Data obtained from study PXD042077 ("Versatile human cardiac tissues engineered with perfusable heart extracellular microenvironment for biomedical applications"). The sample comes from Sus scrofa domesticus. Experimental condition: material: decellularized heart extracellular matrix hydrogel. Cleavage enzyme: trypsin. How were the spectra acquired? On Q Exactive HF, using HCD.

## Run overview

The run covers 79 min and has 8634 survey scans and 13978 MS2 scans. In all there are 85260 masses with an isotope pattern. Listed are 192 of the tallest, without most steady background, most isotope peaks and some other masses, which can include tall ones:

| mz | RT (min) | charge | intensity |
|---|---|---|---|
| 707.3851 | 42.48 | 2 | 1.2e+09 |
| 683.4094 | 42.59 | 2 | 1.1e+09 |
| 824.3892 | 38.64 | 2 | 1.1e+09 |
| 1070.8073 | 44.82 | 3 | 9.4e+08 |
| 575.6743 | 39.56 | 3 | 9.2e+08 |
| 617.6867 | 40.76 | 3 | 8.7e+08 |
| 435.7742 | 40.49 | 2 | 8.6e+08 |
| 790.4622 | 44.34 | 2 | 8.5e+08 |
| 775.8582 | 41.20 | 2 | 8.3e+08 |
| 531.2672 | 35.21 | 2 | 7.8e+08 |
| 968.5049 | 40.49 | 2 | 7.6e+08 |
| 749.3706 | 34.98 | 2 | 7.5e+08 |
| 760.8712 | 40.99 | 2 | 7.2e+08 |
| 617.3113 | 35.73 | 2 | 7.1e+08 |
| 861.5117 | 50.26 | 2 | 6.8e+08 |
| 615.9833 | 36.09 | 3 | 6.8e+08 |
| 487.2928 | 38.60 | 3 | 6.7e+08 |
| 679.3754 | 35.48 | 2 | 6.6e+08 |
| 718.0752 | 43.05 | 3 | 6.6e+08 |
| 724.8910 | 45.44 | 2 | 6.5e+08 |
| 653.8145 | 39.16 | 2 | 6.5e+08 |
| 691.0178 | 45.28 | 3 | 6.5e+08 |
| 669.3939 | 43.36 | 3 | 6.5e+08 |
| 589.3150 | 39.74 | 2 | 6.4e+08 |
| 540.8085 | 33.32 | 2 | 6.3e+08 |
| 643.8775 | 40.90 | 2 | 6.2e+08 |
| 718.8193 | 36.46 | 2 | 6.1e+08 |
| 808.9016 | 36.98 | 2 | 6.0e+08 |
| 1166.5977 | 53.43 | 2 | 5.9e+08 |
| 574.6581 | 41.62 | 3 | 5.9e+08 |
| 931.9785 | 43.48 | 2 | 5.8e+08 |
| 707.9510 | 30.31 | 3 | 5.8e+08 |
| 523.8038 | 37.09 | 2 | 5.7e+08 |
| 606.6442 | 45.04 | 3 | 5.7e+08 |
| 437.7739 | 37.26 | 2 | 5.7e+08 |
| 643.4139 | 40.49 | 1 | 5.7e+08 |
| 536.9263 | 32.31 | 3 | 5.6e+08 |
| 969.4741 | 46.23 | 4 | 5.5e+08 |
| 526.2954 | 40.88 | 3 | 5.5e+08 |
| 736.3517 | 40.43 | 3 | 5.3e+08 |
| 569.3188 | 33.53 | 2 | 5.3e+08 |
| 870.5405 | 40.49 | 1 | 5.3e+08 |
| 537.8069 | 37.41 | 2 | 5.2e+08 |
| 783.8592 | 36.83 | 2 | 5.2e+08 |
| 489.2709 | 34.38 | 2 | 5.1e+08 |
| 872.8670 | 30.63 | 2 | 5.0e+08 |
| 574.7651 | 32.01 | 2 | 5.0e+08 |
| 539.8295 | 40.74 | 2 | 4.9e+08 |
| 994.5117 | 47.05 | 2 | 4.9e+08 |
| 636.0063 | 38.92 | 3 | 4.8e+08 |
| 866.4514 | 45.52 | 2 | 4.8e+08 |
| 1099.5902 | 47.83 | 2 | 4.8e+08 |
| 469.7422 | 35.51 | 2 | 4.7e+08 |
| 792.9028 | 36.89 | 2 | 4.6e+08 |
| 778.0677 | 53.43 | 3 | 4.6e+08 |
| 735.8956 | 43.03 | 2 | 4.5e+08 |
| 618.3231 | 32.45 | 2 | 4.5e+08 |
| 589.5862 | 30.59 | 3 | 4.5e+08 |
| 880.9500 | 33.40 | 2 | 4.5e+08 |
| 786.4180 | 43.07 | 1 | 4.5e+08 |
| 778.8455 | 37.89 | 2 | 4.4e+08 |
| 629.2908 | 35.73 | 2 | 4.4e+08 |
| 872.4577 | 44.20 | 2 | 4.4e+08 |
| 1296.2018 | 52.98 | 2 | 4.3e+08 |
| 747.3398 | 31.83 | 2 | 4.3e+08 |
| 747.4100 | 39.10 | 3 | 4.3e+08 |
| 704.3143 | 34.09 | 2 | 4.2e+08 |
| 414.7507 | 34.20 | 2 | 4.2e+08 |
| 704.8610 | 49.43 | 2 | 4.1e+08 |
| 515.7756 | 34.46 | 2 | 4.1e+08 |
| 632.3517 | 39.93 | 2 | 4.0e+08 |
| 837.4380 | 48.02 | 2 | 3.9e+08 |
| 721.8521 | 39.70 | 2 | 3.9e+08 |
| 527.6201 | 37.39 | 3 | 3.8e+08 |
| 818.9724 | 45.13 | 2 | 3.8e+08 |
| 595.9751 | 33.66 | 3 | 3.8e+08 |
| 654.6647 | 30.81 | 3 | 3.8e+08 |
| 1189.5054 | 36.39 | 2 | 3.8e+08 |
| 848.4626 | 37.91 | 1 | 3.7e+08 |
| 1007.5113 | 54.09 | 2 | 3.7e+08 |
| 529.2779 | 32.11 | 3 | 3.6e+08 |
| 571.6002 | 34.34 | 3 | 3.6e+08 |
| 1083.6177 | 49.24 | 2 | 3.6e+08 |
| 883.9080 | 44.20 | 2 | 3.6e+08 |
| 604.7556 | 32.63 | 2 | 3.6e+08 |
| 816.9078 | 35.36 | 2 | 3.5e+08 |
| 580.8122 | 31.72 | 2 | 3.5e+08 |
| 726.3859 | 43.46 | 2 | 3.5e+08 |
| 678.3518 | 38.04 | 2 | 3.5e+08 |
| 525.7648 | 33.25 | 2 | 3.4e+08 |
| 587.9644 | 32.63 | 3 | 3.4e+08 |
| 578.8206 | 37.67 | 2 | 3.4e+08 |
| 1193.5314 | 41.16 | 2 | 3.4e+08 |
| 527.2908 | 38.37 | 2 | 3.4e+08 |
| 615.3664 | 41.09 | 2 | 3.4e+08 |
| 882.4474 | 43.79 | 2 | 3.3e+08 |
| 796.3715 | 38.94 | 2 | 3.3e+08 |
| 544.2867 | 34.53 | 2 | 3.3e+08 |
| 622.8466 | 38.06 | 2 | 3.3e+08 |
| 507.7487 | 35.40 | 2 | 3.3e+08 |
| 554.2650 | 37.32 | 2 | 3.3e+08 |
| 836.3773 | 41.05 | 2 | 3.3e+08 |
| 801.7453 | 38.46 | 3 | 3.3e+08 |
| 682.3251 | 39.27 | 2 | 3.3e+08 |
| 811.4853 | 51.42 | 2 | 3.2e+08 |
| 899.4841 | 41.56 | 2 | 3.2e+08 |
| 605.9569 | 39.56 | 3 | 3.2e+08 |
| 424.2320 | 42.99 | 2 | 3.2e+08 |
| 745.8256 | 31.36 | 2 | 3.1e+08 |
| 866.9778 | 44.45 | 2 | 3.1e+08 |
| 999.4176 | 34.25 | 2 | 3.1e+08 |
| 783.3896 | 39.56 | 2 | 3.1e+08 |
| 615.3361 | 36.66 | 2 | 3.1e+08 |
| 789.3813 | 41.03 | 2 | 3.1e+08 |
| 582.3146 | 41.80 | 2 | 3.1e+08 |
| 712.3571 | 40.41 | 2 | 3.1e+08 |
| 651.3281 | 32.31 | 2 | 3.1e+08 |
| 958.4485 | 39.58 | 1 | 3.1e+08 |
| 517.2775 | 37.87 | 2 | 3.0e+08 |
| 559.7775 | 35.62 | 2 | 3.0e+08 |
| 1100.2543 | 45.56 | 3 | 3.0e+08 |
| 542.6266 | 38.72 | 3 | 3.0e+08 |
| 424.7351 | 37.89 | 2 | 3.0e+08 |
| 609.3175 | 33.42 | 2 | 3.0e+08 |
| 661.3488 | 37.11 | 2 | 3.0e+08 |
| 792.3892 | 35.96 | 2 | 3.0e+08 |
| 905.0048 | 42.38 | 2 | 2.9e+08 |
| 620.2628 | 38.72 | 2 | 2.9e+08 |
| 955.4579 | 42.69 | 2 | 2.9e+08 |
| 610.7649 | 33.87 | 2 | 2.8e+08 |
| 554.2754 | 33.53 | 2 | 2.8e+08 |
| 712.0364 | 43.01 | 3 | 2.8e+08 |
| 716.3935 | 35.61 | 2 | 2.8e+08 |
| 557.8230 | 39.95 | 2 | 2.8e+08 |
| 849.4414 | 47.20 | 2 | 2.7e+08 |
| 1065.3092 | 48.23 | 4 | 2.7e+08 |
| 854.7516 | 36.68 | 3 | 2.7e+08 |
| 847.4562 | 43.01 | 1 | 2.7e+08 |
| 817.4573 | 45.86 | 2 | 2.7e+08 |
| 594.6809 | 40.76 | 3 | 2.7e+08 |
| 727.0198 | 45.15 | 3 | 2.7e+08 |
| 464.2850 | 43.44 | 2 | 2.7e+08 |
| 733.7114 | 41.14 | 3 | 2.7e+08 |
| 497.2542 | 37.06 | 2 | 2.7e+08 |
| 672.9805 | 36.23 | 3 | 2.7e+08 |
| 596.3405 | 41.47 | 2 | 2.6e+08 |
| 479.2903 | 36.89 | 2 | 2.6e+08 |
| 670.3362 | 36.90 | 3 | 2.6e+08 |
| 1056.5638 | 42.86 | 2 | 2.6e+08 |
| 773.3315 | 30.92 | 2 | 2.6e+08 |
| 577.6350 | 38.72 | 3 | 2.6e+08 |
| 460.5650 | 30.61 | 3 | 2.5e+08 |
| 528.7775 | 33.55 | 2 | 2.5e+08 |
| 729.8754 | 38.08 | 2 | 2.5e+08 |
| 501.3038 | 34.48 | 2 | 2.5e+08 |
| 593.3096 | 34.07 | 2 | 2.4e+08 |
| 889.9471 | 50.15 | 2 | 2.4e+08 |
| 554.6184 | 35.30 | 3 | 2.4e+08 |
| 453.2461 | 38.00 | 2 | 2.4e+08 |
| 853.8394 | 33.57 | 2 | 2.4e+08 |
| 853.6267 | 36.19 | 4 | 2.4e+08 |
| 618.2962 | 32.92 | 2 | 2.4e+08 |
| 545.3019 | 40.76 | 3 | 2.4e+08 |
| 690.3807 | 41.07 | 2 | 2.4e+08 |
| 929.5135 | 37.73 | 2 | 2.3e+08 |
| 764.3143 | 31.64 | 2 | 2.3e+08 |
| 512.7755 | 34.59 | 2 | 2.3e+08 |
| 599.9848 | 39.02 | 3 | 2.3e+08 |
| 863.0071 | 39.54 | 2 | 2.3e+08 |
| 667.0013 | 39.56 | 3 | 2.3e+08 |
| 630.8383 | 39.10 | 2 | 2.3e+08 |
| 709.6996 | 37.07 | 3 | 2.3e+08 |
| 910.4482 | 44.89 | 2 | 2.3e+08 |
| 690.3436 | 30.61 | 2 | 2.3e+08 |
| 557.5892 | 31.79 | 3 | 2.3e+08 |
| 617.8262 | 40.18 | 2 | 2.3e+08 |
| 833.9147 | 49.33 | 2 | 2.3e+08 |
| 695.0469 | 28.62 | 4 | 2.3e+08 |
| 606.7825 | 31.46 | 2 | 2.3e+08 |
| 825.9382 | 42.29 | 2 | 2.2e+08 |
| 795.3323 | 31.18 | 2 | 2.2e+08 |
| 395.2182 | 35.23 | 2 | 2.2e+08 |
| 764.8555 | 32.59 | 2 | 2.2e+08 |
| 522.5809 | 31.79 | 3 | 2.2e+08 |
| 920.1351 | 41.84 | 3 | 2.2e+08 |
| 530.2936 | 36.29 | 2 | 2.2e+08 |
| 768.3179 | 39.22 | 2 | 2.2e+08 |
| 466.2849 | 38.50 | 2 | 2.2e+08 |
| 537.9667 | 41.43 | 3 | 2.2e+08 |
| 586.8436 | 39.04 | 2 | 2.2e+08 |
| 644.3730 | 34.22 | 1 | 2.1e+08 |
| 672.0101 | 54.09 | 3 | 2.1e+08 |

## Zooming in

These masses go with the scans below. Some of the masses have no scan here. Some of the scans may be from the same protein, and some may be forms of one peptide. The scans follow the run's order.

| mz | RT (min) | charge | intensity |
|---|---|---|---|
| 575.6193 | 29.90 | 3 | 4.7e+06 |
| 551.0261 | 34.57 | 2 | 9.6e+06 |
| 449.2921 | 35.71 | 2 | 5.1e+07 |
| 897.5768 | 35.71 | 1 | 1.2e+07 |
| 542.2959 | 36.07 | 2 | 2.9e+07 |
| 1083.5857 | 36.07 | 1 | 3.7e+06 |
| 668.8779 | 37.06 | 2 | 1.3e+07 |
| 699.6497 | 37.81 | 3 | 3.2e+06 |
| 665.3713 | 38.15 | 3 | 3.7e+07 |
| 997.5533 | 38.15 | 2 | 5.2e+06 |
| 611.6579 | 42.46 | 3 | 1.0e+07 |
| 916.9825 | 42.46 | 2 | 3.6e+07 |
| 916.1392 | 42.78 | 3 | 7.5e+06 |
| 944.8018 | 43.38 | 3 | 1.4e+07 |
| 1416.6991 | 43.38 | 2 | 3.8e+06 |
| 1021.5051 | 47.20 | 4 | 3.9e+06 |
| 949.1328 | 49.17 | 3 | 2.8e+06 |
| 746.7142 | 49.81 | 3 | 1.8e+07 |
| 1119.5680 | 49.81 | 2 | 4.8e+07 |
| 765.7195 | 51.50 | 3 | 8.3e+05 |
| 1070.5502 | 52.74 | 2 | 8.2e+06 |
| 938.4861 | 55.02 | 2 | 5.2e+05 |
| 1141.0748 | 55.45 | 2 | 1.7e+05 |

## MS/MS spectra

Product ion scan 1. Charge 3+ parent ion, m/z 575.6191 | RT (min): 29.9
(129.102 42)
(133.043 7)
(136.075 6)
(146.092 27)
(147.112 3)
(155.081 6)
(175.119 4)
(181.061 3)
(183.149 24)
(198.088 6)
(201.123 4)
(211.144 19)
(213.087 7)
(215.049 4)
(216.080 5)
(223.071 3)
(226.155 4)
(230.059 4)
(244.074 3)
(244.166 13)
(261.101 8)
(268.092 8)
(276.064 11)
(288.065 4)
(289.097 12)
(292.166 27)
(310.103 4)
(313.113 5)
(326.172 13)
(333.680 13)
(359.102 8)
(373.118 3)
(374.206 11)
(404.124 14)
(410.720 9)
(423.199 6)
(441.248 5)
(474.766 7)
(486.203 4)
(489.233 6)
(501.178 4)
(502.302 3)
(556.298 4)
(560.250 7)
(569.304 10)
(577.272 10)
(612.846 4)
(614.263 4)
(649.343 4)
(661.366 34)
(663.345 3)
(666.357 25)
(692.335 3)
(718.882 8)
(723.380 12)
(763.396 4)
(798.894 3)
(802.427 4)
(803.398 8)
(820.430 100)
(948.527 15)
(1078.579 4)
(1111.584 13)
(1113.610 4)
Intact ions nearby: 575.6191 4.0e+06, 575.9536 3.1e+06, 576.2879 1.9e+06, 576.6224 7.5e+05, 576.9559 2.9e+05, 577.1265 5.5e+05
Labelled peaks: 147.11 -> y1 +K | 244.17 -> y2 +P | 569.30 -> y5 +PNN | 666.36 -> y6 +P | 333.68 -> y6²⁺ | 723.38 -> y7 +G | 820.43 -> y8 +P | 410.72 -> y8²⁺ | 948.53 -> y9 +K | 474.77 -> y9²⁺ | 1111.58 -> y10 +Y | 556.30 -> y10²⁺ | 612.85 -> y11²⁺ +I | 661.37 -> y12²⁺ +P | 441.25 -> y12³⁺ | 718.88 -> y13²⁺ +D | 798.89 -> y14²⁺ +C(cam) | 289.10 -> b2 +(cam)-AC(cam) | 404.12 -> b3 +D | 501.18 -> b4 +P | 614.26 -> b5 +I | 129.10 -> y1-H2O | 226.16 -> y2-H2O | 803.40 -> y8-NH3 | 261.10 -> a2 | 155.08 -> int. PG | 183.15 -> int. PI-CO | 211.14 -> int. PI | 213.09 -> int. DP | 276.06 -> int. C(cam)D | 292.17 -> int. YK | 326.17 -> int. DPI | 373.12 -> int. C(cam)DP | 374.21 -> int. PIY | 423.20 -> int. PPNN | 486.20 -> int. C(cam)DPI | 489.23 -> int. DPIY | 502.30 -> int. PIYK | 577.27 -> int. PGPPNN | 133.04 -> Imm-C(cam) | 136.08 -> Imm-Y
Candidate peptides:
* (cam)-AC(cam)DPIYKPGPPNNPK - 90%
Source protein: Titin (A0A8D0P1X1)

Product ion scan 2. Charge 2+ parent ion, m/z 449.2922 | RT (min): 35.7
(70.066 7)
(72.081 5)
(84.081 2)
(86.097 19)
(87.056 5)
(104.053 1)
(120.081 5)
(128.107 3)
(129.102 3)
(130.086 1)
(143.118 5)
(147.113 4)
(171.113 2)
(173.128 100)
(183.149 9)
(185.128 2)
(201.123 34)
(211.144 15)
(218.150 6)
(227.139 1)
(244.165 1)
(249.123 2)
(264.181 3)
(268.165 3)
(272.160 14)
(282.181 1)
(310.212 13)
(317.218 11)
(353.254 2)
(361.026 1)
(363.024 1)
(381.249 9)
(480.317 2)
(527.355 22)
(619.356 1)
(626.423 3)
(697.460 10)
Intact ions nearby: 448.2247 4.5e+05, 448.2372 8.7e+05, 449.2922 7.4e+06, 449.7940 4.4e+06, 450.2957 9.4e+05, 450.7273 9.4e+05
Labelled peaks: 147.11 -> y1 +K | 218.15 -> y2 +A | 317.22 -> y3 +V | 527.36 -> y5 +PI | 264.18 -> y5²⁺ | 626.42 -> y6 +V | 697.46 -> y7 +A | 201.12 -> b2 +SL | 272.16 -> b3 +A | 129.10 -> y1-H2O | 130.09 -> y1-NH3 | 173.13 -> a2 | 244.17 -> a3 | 143.12 -> int. AV-CO | 171.11 -> int. AV | 183.15 -> int. PI-CO | 185.13 -> int. LA | 211.14 -> int. PI | 268.17 -> int. AVP | 310.21 -> int. VPI | 381.25 -> int. LAVP | 70.07 -> Imm-P | 72.08 -> Imm-V | 84.08 -> Imm-K-NH3 | 86.10 -> Imm-L/I
Candidate peptides:
* SLAVPIVAK - 99%
Source protein: Titin (A0A8D0P1X1)

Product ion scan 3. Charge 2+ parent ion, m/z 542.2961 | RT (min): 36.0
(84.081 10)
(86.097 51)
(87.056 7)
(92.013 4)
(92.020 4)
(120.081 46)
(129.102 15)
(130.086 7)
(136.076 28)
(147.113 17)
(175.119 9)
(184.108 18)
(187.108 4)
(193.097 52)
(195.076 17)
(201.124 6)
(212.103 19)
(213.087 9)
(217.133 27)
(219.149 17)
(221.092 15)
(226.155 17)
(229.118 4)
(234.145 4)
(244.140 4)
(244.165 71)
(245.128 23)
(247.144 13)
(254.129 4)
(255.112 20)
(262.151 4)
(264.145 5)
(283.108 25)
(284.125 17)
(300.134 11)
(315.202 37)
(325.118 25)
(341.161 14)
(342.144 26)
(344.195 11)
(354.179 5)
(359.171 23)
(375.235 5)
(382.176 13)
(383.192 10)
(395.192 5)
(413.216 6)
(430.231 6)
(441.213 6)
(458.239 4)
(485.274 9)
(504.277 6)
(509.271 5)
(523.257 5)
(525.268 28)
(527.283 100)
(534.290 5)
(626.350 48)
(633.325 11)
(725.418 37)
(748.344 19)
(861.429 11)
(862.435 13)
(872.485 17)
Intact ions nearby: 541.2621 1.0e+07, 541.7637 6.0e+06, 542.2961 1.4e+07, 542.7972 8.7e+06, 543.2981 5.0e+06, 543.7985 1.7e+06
Labelled peaks: 147.11 -> y1 +K | 244.17 -> y2 +P | 315.20 -> y3 +A | 430.23 -> y4 +D | 527.28 -> y5 +P | 264.15 -> y5²⁺ | 626.35 -> y6 +V | 725.42 -> y7 +V | 872.49 -> y8 +F | 485.27 -> y9²⁺ +P | 212.10 -> b2 +NP | 359.17 -> b3 +F | 458.24 -> b4 +V | 129.10 -> y1-H2O | 130.09 -> y1-NH3 | 226.16 -> y2-H2O | 509.27 -> y5-H2O | 195.08 -> b2-NH3 | 341.16 -> b3-H2O | 342.14 -> b3-NH3 | 441.21 -> b4-NH3 | 87.06 -> a1 | 184.11 -> a2 | 213.09 -> int. PD | 217.13 -> int. PF-CO | 219.15 -> int. FV-CO | 245.13 -> int. PF | 247.14 -> int. FV | 284.13 -> int. PDA | 344.20 -> int. PFV | 383.19 -> int. VPDA | 84.08 -> Imm-K-NH3 | 120.08 -> Imm-F
Candidate peptides:
* NPFVVPDAPK - 99%
Source protein: Titin (A0A8D0P1X1)
Looks chimeric with: GYLDEELSR [z=2] - 175.12 -> y1 | 221.09 -> b2 | 262.15 -> y2 | 375.24 -> y3 | 504.28 -> y4 | 748.34 -> y6 | 861.43 -> y7

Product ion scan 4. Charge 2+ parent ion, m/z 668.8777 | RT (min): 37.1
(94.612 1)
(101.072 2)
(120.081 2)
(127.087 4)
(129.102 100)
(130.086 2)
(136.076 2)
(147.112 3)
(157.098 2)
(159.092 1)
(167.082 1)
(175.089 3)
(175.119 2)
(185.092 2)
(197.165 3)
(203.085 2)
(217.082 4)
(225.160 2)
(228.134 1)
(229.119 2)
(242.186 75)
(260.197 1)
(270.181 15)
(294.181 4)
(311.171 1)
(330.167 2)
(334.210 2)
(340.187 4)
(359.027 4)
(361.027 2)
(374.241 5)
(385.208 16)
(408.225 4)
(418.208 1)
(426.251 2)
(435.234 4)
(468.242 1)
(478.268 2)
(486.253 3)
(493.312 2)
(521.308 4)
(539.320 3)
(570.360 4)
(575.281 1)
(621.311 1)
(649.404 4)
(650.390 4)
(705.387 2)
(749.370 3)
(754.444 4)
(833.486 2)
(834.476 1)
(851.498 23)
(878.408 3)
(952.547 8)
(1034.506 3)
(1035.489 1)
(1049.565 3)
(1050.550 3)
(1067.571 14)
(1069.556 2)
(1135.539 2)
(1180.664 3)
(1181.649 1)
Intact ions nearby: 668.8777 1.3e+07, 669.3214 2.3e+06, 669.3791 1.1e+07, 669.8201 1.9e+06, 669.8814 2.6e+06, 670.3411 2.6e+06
Labelled peaks: 147.11 -> y1 +K | 260.20 -> y2 +L | 374.24 -> y3 +N | 570.36 -> y5 +PV | 334.21 -> y6²⁺ +P | 754.44 -> y7 +S | 851.50 -> y8 +P | 426.25 -> y8²⁺ | 952.55 -> y9 +T | 1067.57 -> y10 +D | 1180.66 -> y11 +L | 157.10 -> b1 +(cam)-V | 270.18 -> b2 +L | 385.21 -> b3 +D | 486.25 -> b4 +T | 130.09 -> y1-NH3 | 650.39 -> y6-NH3 | 833.49 -> y8-H2O | 834.48 -> y8-NH3 | 1049.57 -> y10-H2O | 1050.55 -> y10-NH3 | 468.24 -> b4-H2O | 129.10 -> a1 | 242.19 -> a2 | 167.08 -> int. PS-H2O | 185.09 -> int. PS | 217.08 -> int. DT | 228.13 -> int. NL | 229.12 -> int. LD | 294.18 -> int. PPV | 311.17 -> int. PVN | 330.17 -> int. LDT | 408.23 -> int. PPVN | 478.27 -> int. PSPPV | 521.31 -> int. PPVNL
Candidate peptides:
* (cam)-VLDTPSPPVNLK - 85%
* another sequence or form - 15%
Source protein: Titin (A0A8D0P1X1)

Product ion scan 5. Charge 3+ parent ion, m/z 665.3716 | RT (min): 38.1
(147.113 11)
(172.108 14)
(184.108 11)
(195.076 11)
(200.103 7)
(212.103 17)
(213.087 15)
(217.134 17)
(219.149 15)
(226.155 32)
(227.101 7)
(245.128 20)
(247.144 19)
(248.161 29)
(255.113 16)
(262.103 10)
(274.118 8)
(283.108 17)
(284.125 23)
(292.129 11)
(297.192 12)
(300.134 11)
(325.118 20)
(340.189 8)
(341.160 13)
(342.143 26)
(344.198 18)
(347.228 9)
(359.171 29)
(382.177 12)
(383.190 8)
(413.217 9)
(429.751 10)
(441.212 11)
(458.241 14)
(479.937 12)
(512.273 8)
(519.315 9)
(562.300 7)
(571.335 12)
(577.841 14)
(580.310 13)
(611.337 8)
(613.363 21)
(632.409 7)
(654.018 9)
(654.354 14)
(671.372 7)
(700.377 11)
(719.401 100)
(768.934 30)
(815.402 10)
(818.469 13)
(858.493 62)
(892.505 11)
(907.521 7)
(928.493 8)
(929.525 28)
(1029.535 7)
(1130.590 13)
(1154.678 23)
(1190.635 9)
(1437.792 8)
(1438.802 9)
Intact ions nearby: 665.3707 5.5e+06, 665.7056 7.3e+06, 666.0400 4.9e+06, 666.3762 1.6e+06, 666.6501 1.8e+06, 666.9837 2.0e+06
Relative to scan 3, the neutral mass is about 910.52 Da heavier. Recurring here: that scan's b2, b3, b4 and y1. Moved by the same mass, divided by the ion's charge: scan 3's y2 to 1154.68 (y11 here), y5 to 1437.79 (y14 here), y5²⁺ to 719.40 (y14²⁺ here).
Labelled peaks: 147.11 -> y1 +K | 248.16 -> y2 +T | 347.23 -> y3 +V | 519.32 -> y5 +TA | 858.49 -> y8 +PEI | 429.75 -> y8²⁺ | 929.53 -> y9 +A | 1154.68 -> y11 +PK | 577.84 -> y11²⁺ | 613.36 -> y12²⁺ +A | 1437.79 -> y14 +PD | 719.40 -> y14²⁺ | 768.93 -> y15²⁺ +V | 818.47 -> y16²⁺ +V | 212.10 -> b2 +NP | 359.17 -> b3 +F | 458.24 -> b4 +V | 654.35 -> b6 +VP | 195.08 -> b2-NH3 | 341.16 -> b3-H2O | 342.14 -> b3-NH3 | 441.21 -> b4-NH3 | 184.11 -> a2 | 213.09 -> int. PD | 217.13 -> int. PF-CO | 219.15 -> int. FV-CO | 226.16 -> int. PK | 227.10 -> int. PE | 245.13 -> int. PF | 247.14 -> int. FV | 284.13 -> int. PDA | 297.19 -> int. APK | 340.19 -> int. PEI | 344.20 -> int. PFV | 383.19 -> int. VPDA | 512.27 -> int. PEITA | 580.31 -> int. PDAPKA | 611.34 -> int. PEITAV | 1438.80 -> y14 13C
Candidate peptides:
* NPFVVPDAPKAPEITAVTK - 99%
Source protein: Titin (A0A8D0P1X1)

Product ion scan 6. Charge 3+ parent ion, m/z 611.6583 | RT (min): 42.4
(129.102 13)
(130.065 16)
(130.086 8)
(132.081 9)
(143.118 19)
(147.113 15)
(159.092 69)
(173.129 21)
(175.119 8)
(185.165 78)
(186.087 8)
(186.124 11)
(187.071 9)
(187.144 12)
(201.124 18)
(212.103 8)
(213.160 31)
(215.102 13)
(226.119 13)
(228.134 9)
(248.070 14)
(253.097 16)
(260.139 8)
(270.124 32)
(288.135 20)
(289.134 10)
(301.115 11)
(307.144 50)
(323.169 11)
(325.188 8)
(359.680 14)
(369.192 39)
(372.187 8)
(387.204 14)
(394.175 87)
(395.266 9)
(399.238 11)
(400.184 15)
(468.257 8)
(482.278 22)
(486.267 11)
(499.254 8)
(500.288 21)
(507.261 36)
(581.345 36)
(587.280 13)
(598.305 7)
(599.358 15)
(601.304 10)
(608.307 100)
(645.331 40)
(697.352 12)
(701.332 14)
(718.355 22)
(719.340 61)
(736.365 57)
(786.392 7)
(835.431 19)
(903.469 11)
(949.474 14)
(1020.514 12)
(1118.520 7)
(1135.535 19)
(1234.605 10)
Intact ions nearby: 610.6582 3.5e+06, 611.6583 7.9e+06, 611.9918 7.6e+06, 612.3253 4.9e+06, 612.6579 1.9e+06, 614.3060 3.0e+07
Labelled peaks: 147.11 -> y1 +K | 307.14 -> y2 +C(cam) | 394.18 -> y3 +S | 507.26 -> y4 +L | 608.31 -> y5 +T | 736.37 -> y6 +Q | 835.43 -> y7 +V | 949.47 -> y8 +N | 1020.51 -> y9 +A | 1135.54 -> y10 +D | 1234.61 -> y11 +V | 213.16 -> b2 +LV | 399.24 -> b3 +W | 500.29 -> b4 +T | 599.36 -> b5 +V | 129.10 -> y1-H2O | 130.09 -> y1-NH3 | 289.13 -> y2-H2O | 718.36 -> y6-H2O | 719.34 -> y6-NH3 | 359.68 -> y6-H2O²⁺ | 1118.52 -> y10-NH3 | 482.28 -> b4-H2O | 581.35 -> b5-H2O | 185.17 -> a2 | 173.13 -> int. TV-CO | 186.09 -> int. AN | 187.07 -> int. DA | 201.12 -> int. TV | 215.10 -> int. VD | 228.13 -> int. VQ | 248.07 -> int. SC(cam) | 260.14 -> int. WT-CO | 270.12 -> int. WT-H2O | 288.14 -> int. WT | 301.12 -> int. DAN | 369.19 -> int. VWT-H2O | 387.20 -> int. VWT | 400.18 -> int. VDAN | 159.09 -> Imm-W
Candidate peptides:
* LVWTVVDANVQTLSC(cam)K - 99%
Source protein: Titin (A0A8D0P1X1)

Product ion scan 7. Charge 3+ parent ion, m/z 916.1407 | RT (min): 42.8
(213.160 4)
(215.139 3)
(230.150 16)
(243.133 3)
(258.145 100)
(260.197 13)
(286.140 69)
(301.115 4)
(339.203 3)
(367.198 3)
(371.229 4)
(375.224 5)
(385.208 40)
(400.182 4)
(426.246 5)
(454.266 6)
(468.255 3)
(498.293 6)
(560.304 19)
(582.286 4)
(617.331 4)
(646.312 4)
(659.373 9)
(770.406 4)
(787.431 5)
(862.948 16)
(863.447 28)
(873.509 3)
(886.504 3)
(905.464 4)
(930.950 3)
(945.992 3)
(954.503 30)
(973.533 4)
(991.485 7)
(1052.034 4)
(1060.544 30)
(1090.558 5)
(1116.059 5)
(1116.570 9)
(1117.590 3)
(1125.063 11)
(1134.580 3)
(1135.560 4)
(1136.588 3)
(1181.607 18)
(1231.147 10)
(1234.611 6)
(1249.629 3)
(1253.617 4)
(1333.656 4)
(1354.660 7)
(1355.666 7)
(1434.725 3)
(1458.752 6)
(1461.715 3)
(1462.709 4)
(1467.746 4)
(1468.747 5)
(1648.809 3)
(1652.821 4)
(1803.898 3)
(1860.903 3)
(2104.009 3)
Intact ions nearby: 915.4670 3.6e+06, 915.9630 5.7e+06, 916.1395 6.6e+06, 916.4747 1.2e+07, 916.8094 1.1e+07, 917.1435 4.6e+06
Labelled peaks: 260.20 -> y2 +LK | 375.22 -> y3 +D | 560.30 -> y5 +GQ | 659.37 -> y6 +V | 787.43 -> y7 +Q | 886.50 -> y8 +V | 973.53 -> y9 +S | 1136.59 -> y10 +Y | 1652.82 -> y15 | 954.50 -> y17²⁺ +VR | 1060.54 -> y19²⁺ +PD | 1125.06 -> y20²⁺ +E | 1181.61 -> y21²⁺ +I | 1231.15 -> y22²⁺ +V | 286.14 -> b2 +(cam)-DL | 385.21 -> b3 +V | 498.29 -> b4 +I | 1860.90 -> b16 | 770.41 -> y7-NH3 | 945.99 -> y17-NH3²⁺ | 1052.03 -> y19-NH3²⁺ | 1116.06 -> y20-H2O²⁺ | 367.20 -> b3-H2O | 258.15 -> a2 | 213.16 -> int. LV | 215.14 -> int. IE-CO | 243.13 -> int. IE | 301.12 -> int. GQD | 400.18 -> int. VGQD | 468.26 -> int. PDVR | 1116.57 -> y20-H2O²⁺ 13C
Candidate peptides:
* (cam)-DLVIEPDVRPGFNTYSVQVGQDLK - 70%
* another sequence or form - 30%
Source protein: Titin (A0A8D0P1X1), if the peptide is right

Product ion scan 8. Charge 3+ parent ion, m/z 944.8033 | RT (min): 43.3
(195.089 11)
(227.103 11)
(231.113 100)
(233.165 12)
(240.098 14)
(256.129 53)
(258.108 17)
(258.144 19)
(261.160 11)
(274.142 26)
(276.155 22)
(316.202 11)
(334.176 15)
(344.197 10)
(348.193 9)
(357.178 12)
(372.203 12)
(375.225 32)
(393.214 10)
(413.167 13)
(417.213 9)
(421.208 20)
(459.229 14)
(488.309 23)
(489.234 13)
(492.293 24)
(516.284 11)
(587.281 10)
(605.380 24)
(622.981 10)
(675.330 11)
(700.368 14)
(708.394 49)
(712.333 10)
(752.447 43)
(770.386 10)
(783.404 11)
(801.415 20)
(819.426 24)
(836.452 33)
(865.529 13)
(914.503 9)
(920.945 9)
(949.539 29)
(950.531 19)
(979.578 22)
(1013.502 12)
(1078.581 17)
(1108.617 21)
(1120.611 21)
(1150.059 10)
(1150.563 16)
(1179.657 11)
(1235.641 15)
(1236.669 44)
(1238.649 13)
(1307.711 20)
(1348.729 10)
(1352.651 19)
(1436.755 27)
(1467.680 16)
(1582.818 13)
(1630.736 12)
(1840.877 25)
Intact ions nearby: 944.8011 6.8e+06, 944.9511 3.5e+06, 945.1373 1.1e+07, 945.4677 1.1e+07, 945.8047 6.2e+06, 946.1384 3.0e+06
Labelled peaks: 276.16 -> y2 +EK | 375.23 -> y3 +V | 488.31 -> y4 +I | 708.39 -> y6 +GY | 836.45 -> y7 +Q | 949.54 -> y8 +I | 1078.58 -> y9 +E | 1352.65 -> y12 +GGC(cam) | 1467.68 -> y13 +D | 1630.74 -> y14 +Y | 1840.88 -> y16 +PI | 920.95 -> y16²⁺ | 1013.50 -> y18²⁺ +GK | 1150.06 -> y20²⁺ +SW | 274.14 -> b3 +SSV | 421.21 -> b4 +F | 258.14 -> y2-H2O | 819.43 -> y7-NH3 | 256.13 -> b3-H2O | 516.28 -> b5-H2O | 393.21 -> a4 | 334.18 -> int. SVF | 348.19 -> int. FLS | 372.20 -> int. WGK | 489.23 -> int. PIYD | 1150.56 -> y20²⁺ 13C
Candidate peptides:
* SSVFLSWGKPIYDGGC(cam)EIQGYIVEK - 99%
Source protein: Titin (A0A8D0P1X1)

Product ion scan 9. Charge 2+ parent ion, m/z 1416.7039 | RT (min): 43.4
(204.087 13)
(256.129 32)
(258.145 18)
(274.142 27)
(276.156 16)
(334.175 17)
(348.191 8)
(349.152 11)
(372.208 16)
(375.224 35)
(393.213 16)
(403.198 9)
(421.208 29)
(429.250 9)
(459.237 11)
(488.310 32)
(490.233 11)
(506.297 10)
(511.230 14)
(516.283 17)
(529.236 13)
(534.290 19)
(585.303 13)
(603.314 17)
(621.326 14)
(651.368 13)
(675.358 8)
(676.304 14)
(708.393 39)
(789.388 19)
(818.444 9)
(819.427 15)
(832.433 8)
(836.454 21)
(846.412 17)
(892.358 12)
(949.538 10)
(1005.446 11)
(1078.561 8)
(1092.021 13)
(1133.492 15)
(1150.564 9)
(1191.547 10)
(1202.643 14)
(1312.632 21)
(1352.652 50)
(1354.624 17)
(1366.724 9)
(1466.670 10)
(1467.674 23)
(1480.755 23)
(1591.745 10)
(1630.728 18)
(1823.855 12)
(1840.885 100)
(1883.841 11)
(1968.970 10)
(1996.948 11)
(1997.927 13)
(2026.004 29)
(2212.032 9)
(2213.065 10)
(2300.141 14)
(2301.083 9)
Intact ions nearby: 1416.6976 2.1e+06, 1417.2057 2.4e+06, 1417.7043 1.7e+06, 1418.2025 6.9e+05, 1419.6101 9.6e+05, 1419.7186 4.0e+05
The same neutral mass as scan 8, at another charge and at about the same time. Shared peaks include scan 8's y6, y7, y8, y9, y12, y13, y14 and y16.
Labelled peaks: 276.16 -> y2 +EK | 375.22 -> y3 +V | 488.31 -> y4 +I | 651.37 -> y5 +Y | 708.39 -> y6 +G | 836.45 -> y7 +Q | 949.54 -> y8 +I | 1078.56 -> y9 +E | 1352.65 -> y12 +GGC(cam) | 1467.67 -> y13 +D | 1630.73 -> y14 +Y | 1840.89 -> y16 +PI | 1968.97 -> y17 +K | 2026.00 -> y18 +G | 2212.03 -> y19 +W | 274.14 -> b3 +SSV | 421.21 -> b4 +F | 534.29 -> b5 +L | 621.33 -> b6 +S | 1202.64 -> b11 | 1480.76 -> b13 +YD | 1883.84 -> b17 | 1996.95 -> b18 +I | 258.15 -> y2-H2O | 818.44 -> y7-H2O | 819.43 -> y7-NH3 | 1823.86 -> y16-NH3 | 256.13 -> b3-H2O | 403.20 -> b4-H2O | 516.28 -> b5-H2O | 603.31 -> b6-H2O | 789.39 -> b7-H2O | 846.41 -> b8-H2O | 393.21 -> a4 | 506.30 -> a5 | 334.18 -> int. SVF | 348.19 -> int. FLS | 349.15 -> int. QGY | 459.24 -> int. SWGK
Candidate peptides:
* SSVFLSWGKPIYDGGC(cam)EIQGYIVEK - 99%
Source protein: Titin (A0A8D0P1X1)

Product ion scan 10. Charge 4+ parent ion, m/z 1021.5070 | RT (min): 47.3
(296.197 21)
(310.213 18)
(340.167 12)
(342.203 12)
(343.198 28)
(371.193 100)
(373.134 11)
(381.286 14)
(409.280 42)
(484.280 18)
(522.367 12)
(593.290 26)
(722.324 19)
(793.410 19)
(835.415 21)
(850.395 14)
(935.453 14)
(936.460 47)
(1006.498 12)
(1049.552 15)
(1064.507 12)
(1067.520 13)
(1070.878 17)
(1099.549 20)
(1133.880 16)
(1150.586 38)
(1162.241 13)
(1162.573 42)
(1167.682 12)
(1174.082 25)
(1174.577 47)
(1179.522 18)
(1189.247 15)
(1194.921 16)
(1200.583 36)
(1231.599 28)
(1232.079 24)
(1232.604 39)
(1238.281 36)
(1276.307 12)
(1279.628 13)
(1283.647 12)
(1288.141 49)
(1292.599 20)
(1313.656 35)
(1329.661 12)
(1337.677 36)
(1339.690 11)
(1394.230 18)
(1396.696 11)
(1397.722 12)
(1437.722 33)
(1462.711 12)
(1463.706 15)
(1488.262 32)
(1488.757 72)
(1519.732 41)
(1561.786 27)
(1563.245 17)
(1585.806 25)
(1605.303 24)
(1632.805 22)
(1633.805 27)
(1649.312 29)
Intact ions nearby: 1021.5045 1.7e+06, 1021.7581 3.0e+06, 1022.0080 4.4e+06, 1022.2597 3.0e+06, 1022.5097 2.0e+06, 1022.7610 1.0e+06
Labelled peaks: 593.29 -> y6 | 722.32 -> y7 +E | 835.42 -> y8 +L | 936.46 -> y9 +T | 1049.55 -> y10 +L | 1150.59 -> y11 +T | 1313.66 -> y12 +Y | 1585.81 -> y15 +SGK | 793.41 -> y15²⁺ | 1067.52 -> y19²⁺ | 1174.08 -> y21²⁺ +NV | 1231.60 -> y22²⁺ +D | 1288.14 -> y23²⁺ +L | 1337.68 -> y24²⁺ +V | 1394.23 -> y25²⁺ +L | 1437.72 -> y26²⁺ +S | 1488.26 -> y27²⁺ +T | 1561.79 -> y28²⁺ +F | 1605.30 -> y29²⁺ +S | 1099.55 -> y30³⁺ +S | 1162.24 -> y32³⁺ +ST | 1200.58 -> y33³⁺ +D | 1238.28 -> y34³⁺ +I | 371.19 -> b4 | 484.28 -> b5 +I | 1279.63 -> y23-NH3²⁺ | 343.20 -> a4 | 342.20 -> int. IID | 1162.57 -> y32³⁺ 13C | 1174.58 -> y21²⁺ 13C | 1488.76 -> y27²⁺ 13C
Candidate peptides:
* DAAIIDSTSSFTSLVLDNVNRYDSGKYTLTLENSSGTK - 99%
Source protein: Titin (A0A8D0P1X1)

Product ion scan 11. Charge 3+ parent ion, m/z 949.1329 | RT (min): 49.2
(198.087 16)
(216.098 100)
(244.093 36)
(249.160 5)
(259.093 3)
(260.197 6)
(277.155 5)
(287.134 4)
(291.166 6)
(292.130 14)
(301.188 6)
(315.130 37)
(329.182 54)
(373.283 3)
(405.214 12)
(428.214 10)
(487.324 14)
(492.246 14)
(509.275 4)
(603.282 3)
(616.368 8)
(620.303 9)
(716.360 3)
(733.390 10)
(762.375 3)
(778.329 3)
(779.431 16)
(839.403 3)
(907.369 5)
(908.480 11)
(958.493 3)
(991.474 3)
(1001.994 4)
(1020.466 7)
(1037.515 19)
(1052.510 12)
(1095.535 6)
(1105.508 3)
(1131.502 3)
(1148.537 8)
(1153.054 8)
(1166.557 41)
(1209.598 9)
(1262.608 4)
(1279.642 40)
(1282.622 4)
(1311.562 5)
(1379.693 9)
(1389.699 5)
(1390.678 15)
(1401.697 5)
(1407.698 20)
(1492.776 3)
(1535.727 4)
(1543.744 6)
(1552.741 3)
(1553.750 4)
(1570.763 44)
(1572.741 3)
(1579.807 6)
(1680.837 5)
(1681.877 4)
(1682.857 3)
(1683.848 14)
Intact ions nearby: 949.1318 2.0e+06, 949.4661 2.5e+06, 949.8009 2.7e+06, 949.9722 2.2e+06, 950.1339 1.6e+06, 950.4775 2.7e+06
Labelled peaks: 291.17 -> y3 +SGK | 839.40 -> y7 | 1052.51 -> y9 +NV | 1379.69 -> y12 +VLD | 1492.78 -> y13 +L | 1579.81 -> y14 +S | 1095.54 -> y20²⁺ | 1153.05 -> y21²⁺ +D | 1209.60 -> y22²⁺ +I | 244.09 -> b2 +(cam)-DA | 315.13 -> b3 +A | 428.21 -> b4 +I | 1262.61 -> y11-H2O | 216.10 -> a2 | 287.13 -> a3
Candidate peptides:
* (cam)-DAAIIDSTSSFTSLVLDNVNRYDSGK - 35%
* another sequence or form - 65%
Source protein: Titin (A0A8D0P1X1), if the peptide is right

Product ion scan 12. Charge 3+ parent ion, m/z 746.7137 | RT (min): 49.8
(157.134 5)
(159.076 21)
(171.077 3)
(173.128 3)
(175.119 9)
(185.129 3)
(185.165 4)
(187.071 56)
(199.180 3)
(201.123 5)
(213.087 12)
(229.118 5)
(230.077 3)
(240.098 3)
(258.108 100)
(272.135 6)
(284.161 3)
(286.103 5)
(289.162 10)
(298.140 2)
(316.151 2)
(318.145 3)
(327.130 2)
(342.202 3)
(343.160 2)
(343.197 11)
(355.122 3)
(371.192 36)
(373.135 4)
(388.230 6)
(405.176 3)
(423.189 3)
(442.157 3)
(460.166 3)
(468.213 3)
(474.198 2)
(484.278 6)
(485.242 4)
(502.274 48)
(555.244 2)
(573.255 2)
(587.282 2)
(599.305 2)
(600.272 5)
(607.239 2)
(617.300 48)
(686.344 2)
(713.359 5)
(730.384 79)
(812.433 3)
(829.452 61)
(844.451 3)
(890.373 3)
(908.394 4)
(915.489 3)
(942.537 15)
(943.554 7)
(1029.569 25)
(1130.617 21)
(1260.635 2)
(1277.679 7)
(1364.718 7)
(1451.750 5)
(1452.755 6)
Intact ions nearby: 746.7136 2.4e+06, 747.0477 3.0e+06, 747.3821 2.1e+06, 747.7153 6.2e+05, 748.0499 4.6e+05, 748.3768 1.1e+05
Labelled peaks: 175.12 -> y1 +R | 289.16 -> y2 +N | 388.23 -> y3 +V | 502.27 -> y4 +N | 617.30 -> y5 +D | 730.38 -> y6 +L | 829.45 -> y7 +V | 942.54 -> y8 +L | 1029.57 -> y9 +S | 1130.62 -> y10 +T | 1277.68 -> y11 +F | 1364.72 -> y12 +S | 1451.75 -> y13 +S | 187.07 -> b2 +DA | 258.11 -> b3 +A | 371.19 -> b4 +I | 484.28 -> b5 +I | 599.31 -> b6 +D | 272.14 -> y2-NH3 | 485.24 -> y4-NH3 | 600.27 -> y5-NH3 | 713.36 -> y6-NH3 | 812.43 -> y7-NH3 | 240.10 -> b3-H2O | 159.08 -> a2 | 343.20 -> a4 | 157.13 -> int. AI-CO | 173.13 -> int. SL-CO | 185.13 -> int. AI | 201.12 -> int. SL | 229.12 -> int. ID | 230.08 -> int. DN | 298.14 -> int. IDS-H2O | 316.15 -> int. IDS | 342.20 -> int. IID | 343.16 -> int. LDN | 423.19 -> int. TSSF | 1452.76 -> y13 13C
Candidate peptides:
* DAAIIDSTSSFTSLVLDNVNR - 99%
Source protein: Titin (A0A8D0P1X1)

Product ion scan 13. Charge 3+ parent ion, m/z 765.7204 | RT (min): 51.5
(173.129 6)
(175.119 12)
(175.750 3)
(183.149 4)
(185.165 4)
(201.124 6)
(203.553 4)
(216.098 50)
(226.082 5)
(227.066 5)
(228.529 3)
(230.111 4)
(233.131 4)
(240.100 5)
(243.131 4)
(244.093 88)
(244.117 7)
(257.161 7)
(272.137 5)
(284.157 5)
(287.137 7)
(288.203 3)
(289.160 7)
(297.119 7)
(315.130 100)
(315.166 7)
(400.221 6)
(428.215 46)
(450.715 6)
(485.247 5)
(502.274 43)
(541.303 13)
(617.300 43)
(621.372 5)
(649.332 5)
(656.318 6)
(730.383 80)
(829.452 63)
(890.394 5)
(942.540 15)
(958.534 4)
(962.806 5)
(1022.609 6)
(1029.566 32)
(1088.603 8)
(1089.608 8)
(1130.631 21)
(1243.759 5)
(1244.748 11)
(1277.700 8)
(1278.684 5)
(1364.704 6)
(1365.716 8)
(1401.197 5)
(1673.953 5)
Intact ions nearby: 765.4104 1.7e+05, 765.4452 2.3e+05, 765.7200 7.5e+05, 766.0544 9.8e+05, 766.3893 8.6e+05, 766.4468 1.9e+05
Compared with scan 12, the neutral mass is about 57.02 Da heavier. Shared peaks include scan 12's y5, y6, y7, y8, y9, y10, y11 and y12. Shifted by that mass: scan 12's b2 to 244.09, b3 to 315.13, b4 to 428.22, b5 to 541.30, b6 to 656.32.
Labelled peaks: 175.12 -> y1 +R | 289.16 -> y2 +N | 502.27 -> y4 +NV | 617.30 -> y5 +D | 730.38 -> y6 +L | 829.45 -> y7 +V | 942.54 -> y8 +L | 1029.57 -> y9 +S | 1130.63 -> y10 +T | 1277.70 -> y11 +F | 1364.70 -> y12 +S | 244.09 -> b2 +(cam)-DA | 315.13 -> b3 +A | 428.22 -> b4 +I | 541.30 -> b5 +I | 656.32 -> b6 +D | 272.14 -> y2-NH3 | 485.25 -> y4-NH3 | 243.13 -> y4-NH3²⁺ | 226.08 -> b2-H2O | 297.12 -> b3-H2O | 216.10 -> a2 | 287.14 -> a3 | 400.22 -> a4 | 173.13 -> int. SL-CO | 201.12 -> int. SL | 1365.72 -> y12 13C
Candidate peptides:
* (cam)-DAAIIDSTSSFTSLVLDNVNR - 75%
* another sequence or form - 25%
Source protein: Titin (A0A8D0P1X1), if the peptide is right

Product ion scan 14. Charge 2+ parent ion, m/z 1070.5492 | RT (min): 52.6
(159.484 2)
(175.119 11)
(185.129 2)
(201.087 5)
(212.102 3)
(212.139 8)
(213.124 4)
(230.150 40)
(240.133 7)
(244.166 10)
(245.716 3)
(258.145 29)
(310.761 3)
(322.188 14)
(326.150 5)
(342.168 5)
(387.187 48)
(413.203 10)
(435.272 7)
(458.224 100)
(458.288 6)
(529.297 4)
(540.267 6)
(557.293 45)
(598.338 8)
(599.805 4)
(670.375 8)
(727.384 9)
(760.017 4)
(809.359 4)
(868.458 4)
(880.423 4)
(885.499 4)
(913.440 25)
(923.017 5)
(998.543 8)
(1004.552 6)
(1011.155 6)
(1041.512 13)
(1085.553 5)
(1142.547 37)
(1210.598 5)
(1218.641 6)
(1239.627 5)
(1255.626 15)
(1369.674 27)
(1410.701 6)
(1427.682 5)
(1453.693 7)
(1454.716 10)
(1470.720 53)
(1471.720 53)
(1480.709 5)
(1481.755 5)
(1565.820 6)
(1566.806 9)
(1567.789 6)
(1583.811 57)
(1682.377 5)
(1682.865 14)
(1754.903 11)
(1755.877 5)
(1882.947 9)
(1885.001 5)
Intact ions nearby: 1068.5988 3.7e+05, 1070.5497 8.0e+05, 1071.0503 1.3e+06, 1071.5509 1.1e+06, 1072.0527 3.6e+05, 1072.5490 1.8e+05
Labelled peaks: 175.12 -> y1 +R | 322.19 -> y2 +F | 435.27 -> y3 +L | 598.34 -> y4 +Y | 727.38 -> y5 +E | 913.44 -> y7 +GE | 1041.51 -> y8 +Q | 1142.55 -> y9 +T | 1255.63 -> y10 +L | 1369.67 -> y11 +N | 1470.72 -> y12 +T | 1583.81 -> y13 +I | 1682.87 -> y14 +V | 1882.95 -> y16 +EA | 258.15 -> b2 +(cam)-SL | 387.19 -> b3 +E | 458.22 -> b4 +A | 557.29 -> b5 +V | 670.38 -> b6 +I | 998.54 -> b9 +TNL | 1453.69 -> y12-NH3 | 240.13 -> b2-H2O | 230.15 -> a2 | 529.30 -> a5 | 201.09 -> int. EA | 1471.72 -> y12 13C
Candidate peptides:
* (cam)-SLEAVITNLTQGEEYLFR - 70%
* another sequence or form - 30%
Source protein: Titin (A0A8D0P1X1), if the peptide is right

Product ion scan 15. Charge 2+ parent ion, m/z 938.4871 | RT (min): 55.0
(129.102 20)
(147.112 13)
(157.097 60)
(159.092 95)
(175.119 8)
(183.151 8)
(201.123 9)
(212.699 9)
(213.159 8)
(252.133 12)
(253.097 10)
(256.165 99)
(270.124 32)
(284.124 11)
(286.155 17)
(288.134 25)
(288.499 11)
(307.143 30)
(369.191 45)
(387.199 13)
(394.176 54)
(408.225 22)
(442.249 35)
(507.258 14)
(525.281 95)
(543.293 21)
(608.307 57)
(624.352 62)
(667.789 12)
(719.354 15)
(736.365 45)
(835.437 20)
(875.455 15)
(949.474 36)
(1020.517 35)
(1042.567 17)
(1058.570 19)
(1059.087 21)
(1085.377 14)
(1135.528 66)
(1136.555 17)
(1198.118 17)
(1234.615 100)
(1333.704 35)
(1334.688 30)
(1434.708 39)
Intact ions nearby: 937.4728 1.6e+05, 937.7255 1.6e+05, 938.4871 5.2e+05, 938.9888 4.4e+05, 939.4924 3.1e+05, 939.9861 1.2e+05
Against scan 6, the neutral mass is about 43.01 Da heavier. Shared peaks include that scan's y4, y5, y6, y7, y8, y9, y10 and y11. Moved by the same mass: that scan's b2 to 256.17, b3 to 442.25, b4 to 543.29.
Labelled peaks: 147.11 -> y1 +K | 307.14 -> y2 +C(cam) | 394.18 -> y3 +S | 507.26 -> y4 +L | 608.31 -> y5 +T | 736.37 -> y6 +Q | 835.44 -> y7 +V | 949.47 -> y8 +N | 1020.52 -> y9 +A | 1135.53 -> y10 +D | 1234.62 -> y11 +V | 1434.71 -> y13 +TV | 157.10 -> b1 +(carb)-L | 256.17 -> b2 +V | 442.25 -> b3 +W | 543.29 -> b4 +T | 525.28 -> b4-H2O | 624.35 -> b5-H2O | 129.10 -> a1 | 201.12 -> int. TV | 270.12 -> int. WT-H2O | 286.16 -> int. VW | 288.13 -> int. WT | 369.19 -> int. VWT-H2O | 387.20 -> int. VWT | 159.09 -> Imm-W
Candidate peptides:
* (carb)-LVWTVVDANVQTLSC(cam)K - 90%
Source protein: Titin (A0A8D0P1X1)

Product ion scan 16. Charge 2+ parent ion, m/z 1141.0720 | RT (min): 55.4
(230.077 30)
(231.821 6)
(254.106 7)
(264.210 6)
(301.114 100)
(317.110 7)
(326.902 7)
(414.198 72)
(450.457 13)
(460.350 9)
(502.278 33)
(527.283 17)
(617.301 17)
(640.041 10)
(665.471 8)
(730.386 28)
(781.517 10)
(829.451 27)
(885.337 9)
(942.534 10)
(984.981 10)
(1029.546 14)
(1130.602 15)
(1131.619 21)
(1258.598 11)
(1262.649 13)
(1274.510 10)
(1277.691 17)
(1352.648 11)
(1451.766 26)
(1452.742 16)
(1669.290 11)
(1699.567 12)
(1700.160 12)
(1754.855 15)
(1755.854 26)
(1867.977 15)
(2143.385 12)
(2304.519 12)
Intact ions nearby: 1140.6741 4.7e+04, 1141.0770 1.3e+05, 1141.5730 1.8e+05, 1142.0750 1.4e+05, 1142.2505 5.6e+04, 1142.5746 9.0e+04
Against scan 12, the neutral mass is about 43.01 Da heavier. Shared peaks include scan 12's y4, y5, y6, y7, y8, y10, y11 and y13. Shifted by that mass: scan 12's b2 to 230.08, b3 to 301.11, b4 to 414.20, b5 to 527.28.
Labelled peaks: 502.28 -> y4 | 617.30 -> y5 +D | 730.39 -> y6 +L | 829.45 -> y7 +V | 942.53 -> y8 +L | 1130.60 -> y10 +TS | 1277.69 -> y11 +F | 1451.77 -> y13 +SS | 1754.86 -> y16 +DST | 1867.98 -> y17 +I | 230.08 -> b2 +(carb)-DA | 301.11 -> b3 +A | 414.20 -> b4 +I | 527.28 -> b5 +I | 1755.85 -> y16 13C
Candidate peptides:
* (carb)-DAAIIDSTSSFTSLVLDNVNR - 90%
Source protein: Titin (A0A8D0P1X1)

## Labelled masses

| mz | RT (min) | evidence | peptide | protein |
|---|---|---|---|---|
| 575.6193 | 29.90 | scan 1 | (cam)-AC(cam)DPIYKPGPPNNPK | Titin (A0A8D0P1X1) |
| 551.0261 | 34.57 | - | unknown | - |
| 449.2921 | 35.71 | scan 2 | SLAVPIVAK | Titin (A0A8D0P1X1) |
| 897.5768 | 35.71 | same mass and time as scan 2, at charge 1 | SLAVPIVAK | Titin (A0A8D0P1X1) |
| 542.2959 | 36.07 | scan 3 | NPFVVPDAPK | Titin (A0A8D0P1X1) |
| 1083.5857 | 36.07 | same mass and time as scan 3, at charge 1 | NPFVVPDAPK | Titin (A0A8D0P1X1) |
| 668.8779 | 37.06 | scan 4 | (cam)-VLDTPSPPVNLK | Titin (A0A8D0P1X1) |
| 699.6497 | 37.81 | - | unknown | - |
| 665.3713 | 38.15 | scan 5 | NPFVVPDAPKAPEITAVTK | Titin (A0A8D0P1X1) |
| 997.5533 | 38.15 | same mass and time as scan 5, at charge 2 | NPFVVPDAPKAPEITAVTK | Titin (A0A8D0P1X1) |
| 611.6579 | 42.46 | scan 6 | LVWTVVDANVQTLSC(cam)K | Titin (A0A8D0P1X1) |
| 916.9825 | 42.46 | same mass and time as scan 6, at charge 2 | LVWTVVDANVQTLSC(cam)K | Titin (A0A8D0P1X1) |
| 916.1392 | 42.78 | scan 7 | (cam)-DLVIEPDVRPGFNTYSVQVGQDLK (uncertain) | Titin (A0A8D0P1X1), if the peptide is right |
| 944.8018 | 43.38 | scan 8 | SSVFLSWGKPIYDGGC(cam)EIQGYIVEK | Titin (A0A8D0P1X1) |
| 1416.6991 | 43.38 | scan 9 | SSVFLSWGKPIYDGGC(cam)EIQGYIVEK | Titin (A0A8D0P1X1) |
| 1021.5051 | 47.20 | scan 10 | DAAIIDSTSSFTSLVLDNVNRYDSGKYTLTLENSSGTK | Titin (A0A8D0P1X1) |
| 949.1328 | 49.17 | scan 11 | (cam)-DAAIIDSTSSFTSLVLDNVNRYDSGK (only a guess) | Titin (A0A8D0P1X1), if the peptide is right |
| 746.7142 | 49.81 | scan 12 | DAAIIDSTSSFTSLVLDNVNR | Titin (A0A8D0P1X1) |
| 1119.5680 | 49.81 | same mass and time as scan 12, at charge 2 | DAAIIDSTSSFTSLVLDNVNR | Titin (A0A8D0P1X1) |
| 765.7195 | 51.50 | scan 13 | (cam)-DAAIIDSTSSFTSLVLDNVNR (uncertain) | Titin (A0A8D0P1X1), if the peptide is right |
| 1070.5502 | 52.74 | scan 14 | (cam)-SLEAVITNLTQGEEYLFR (uncertain) | Titin (A0A8D0P1X1), if the peptide is right |
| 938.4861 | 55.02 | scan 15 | (carb)-LVWTVVDANVQTLSC(cam)K | Titin (A0A8D0P1X1) |
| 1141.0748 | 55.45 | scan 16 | (carb)-DAAIIDSTSSFTSLVLDNVNR | Titin (A0A8D0P1X1) |

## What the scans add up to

- Scans 1, 2, 3, 4, 5, 6, 8, 9, 10, 12, 15 and 16: 9 peptides of Titin (A0A8D0P1X1). These scans cover residues 16290-16305, 16340-16358, 16439-16453, 16460-16484, 16593-16630, 16638-16649 and 16824-16832 of its 27034 residues. Scans 7, 11, 13 and 14 may belong here too.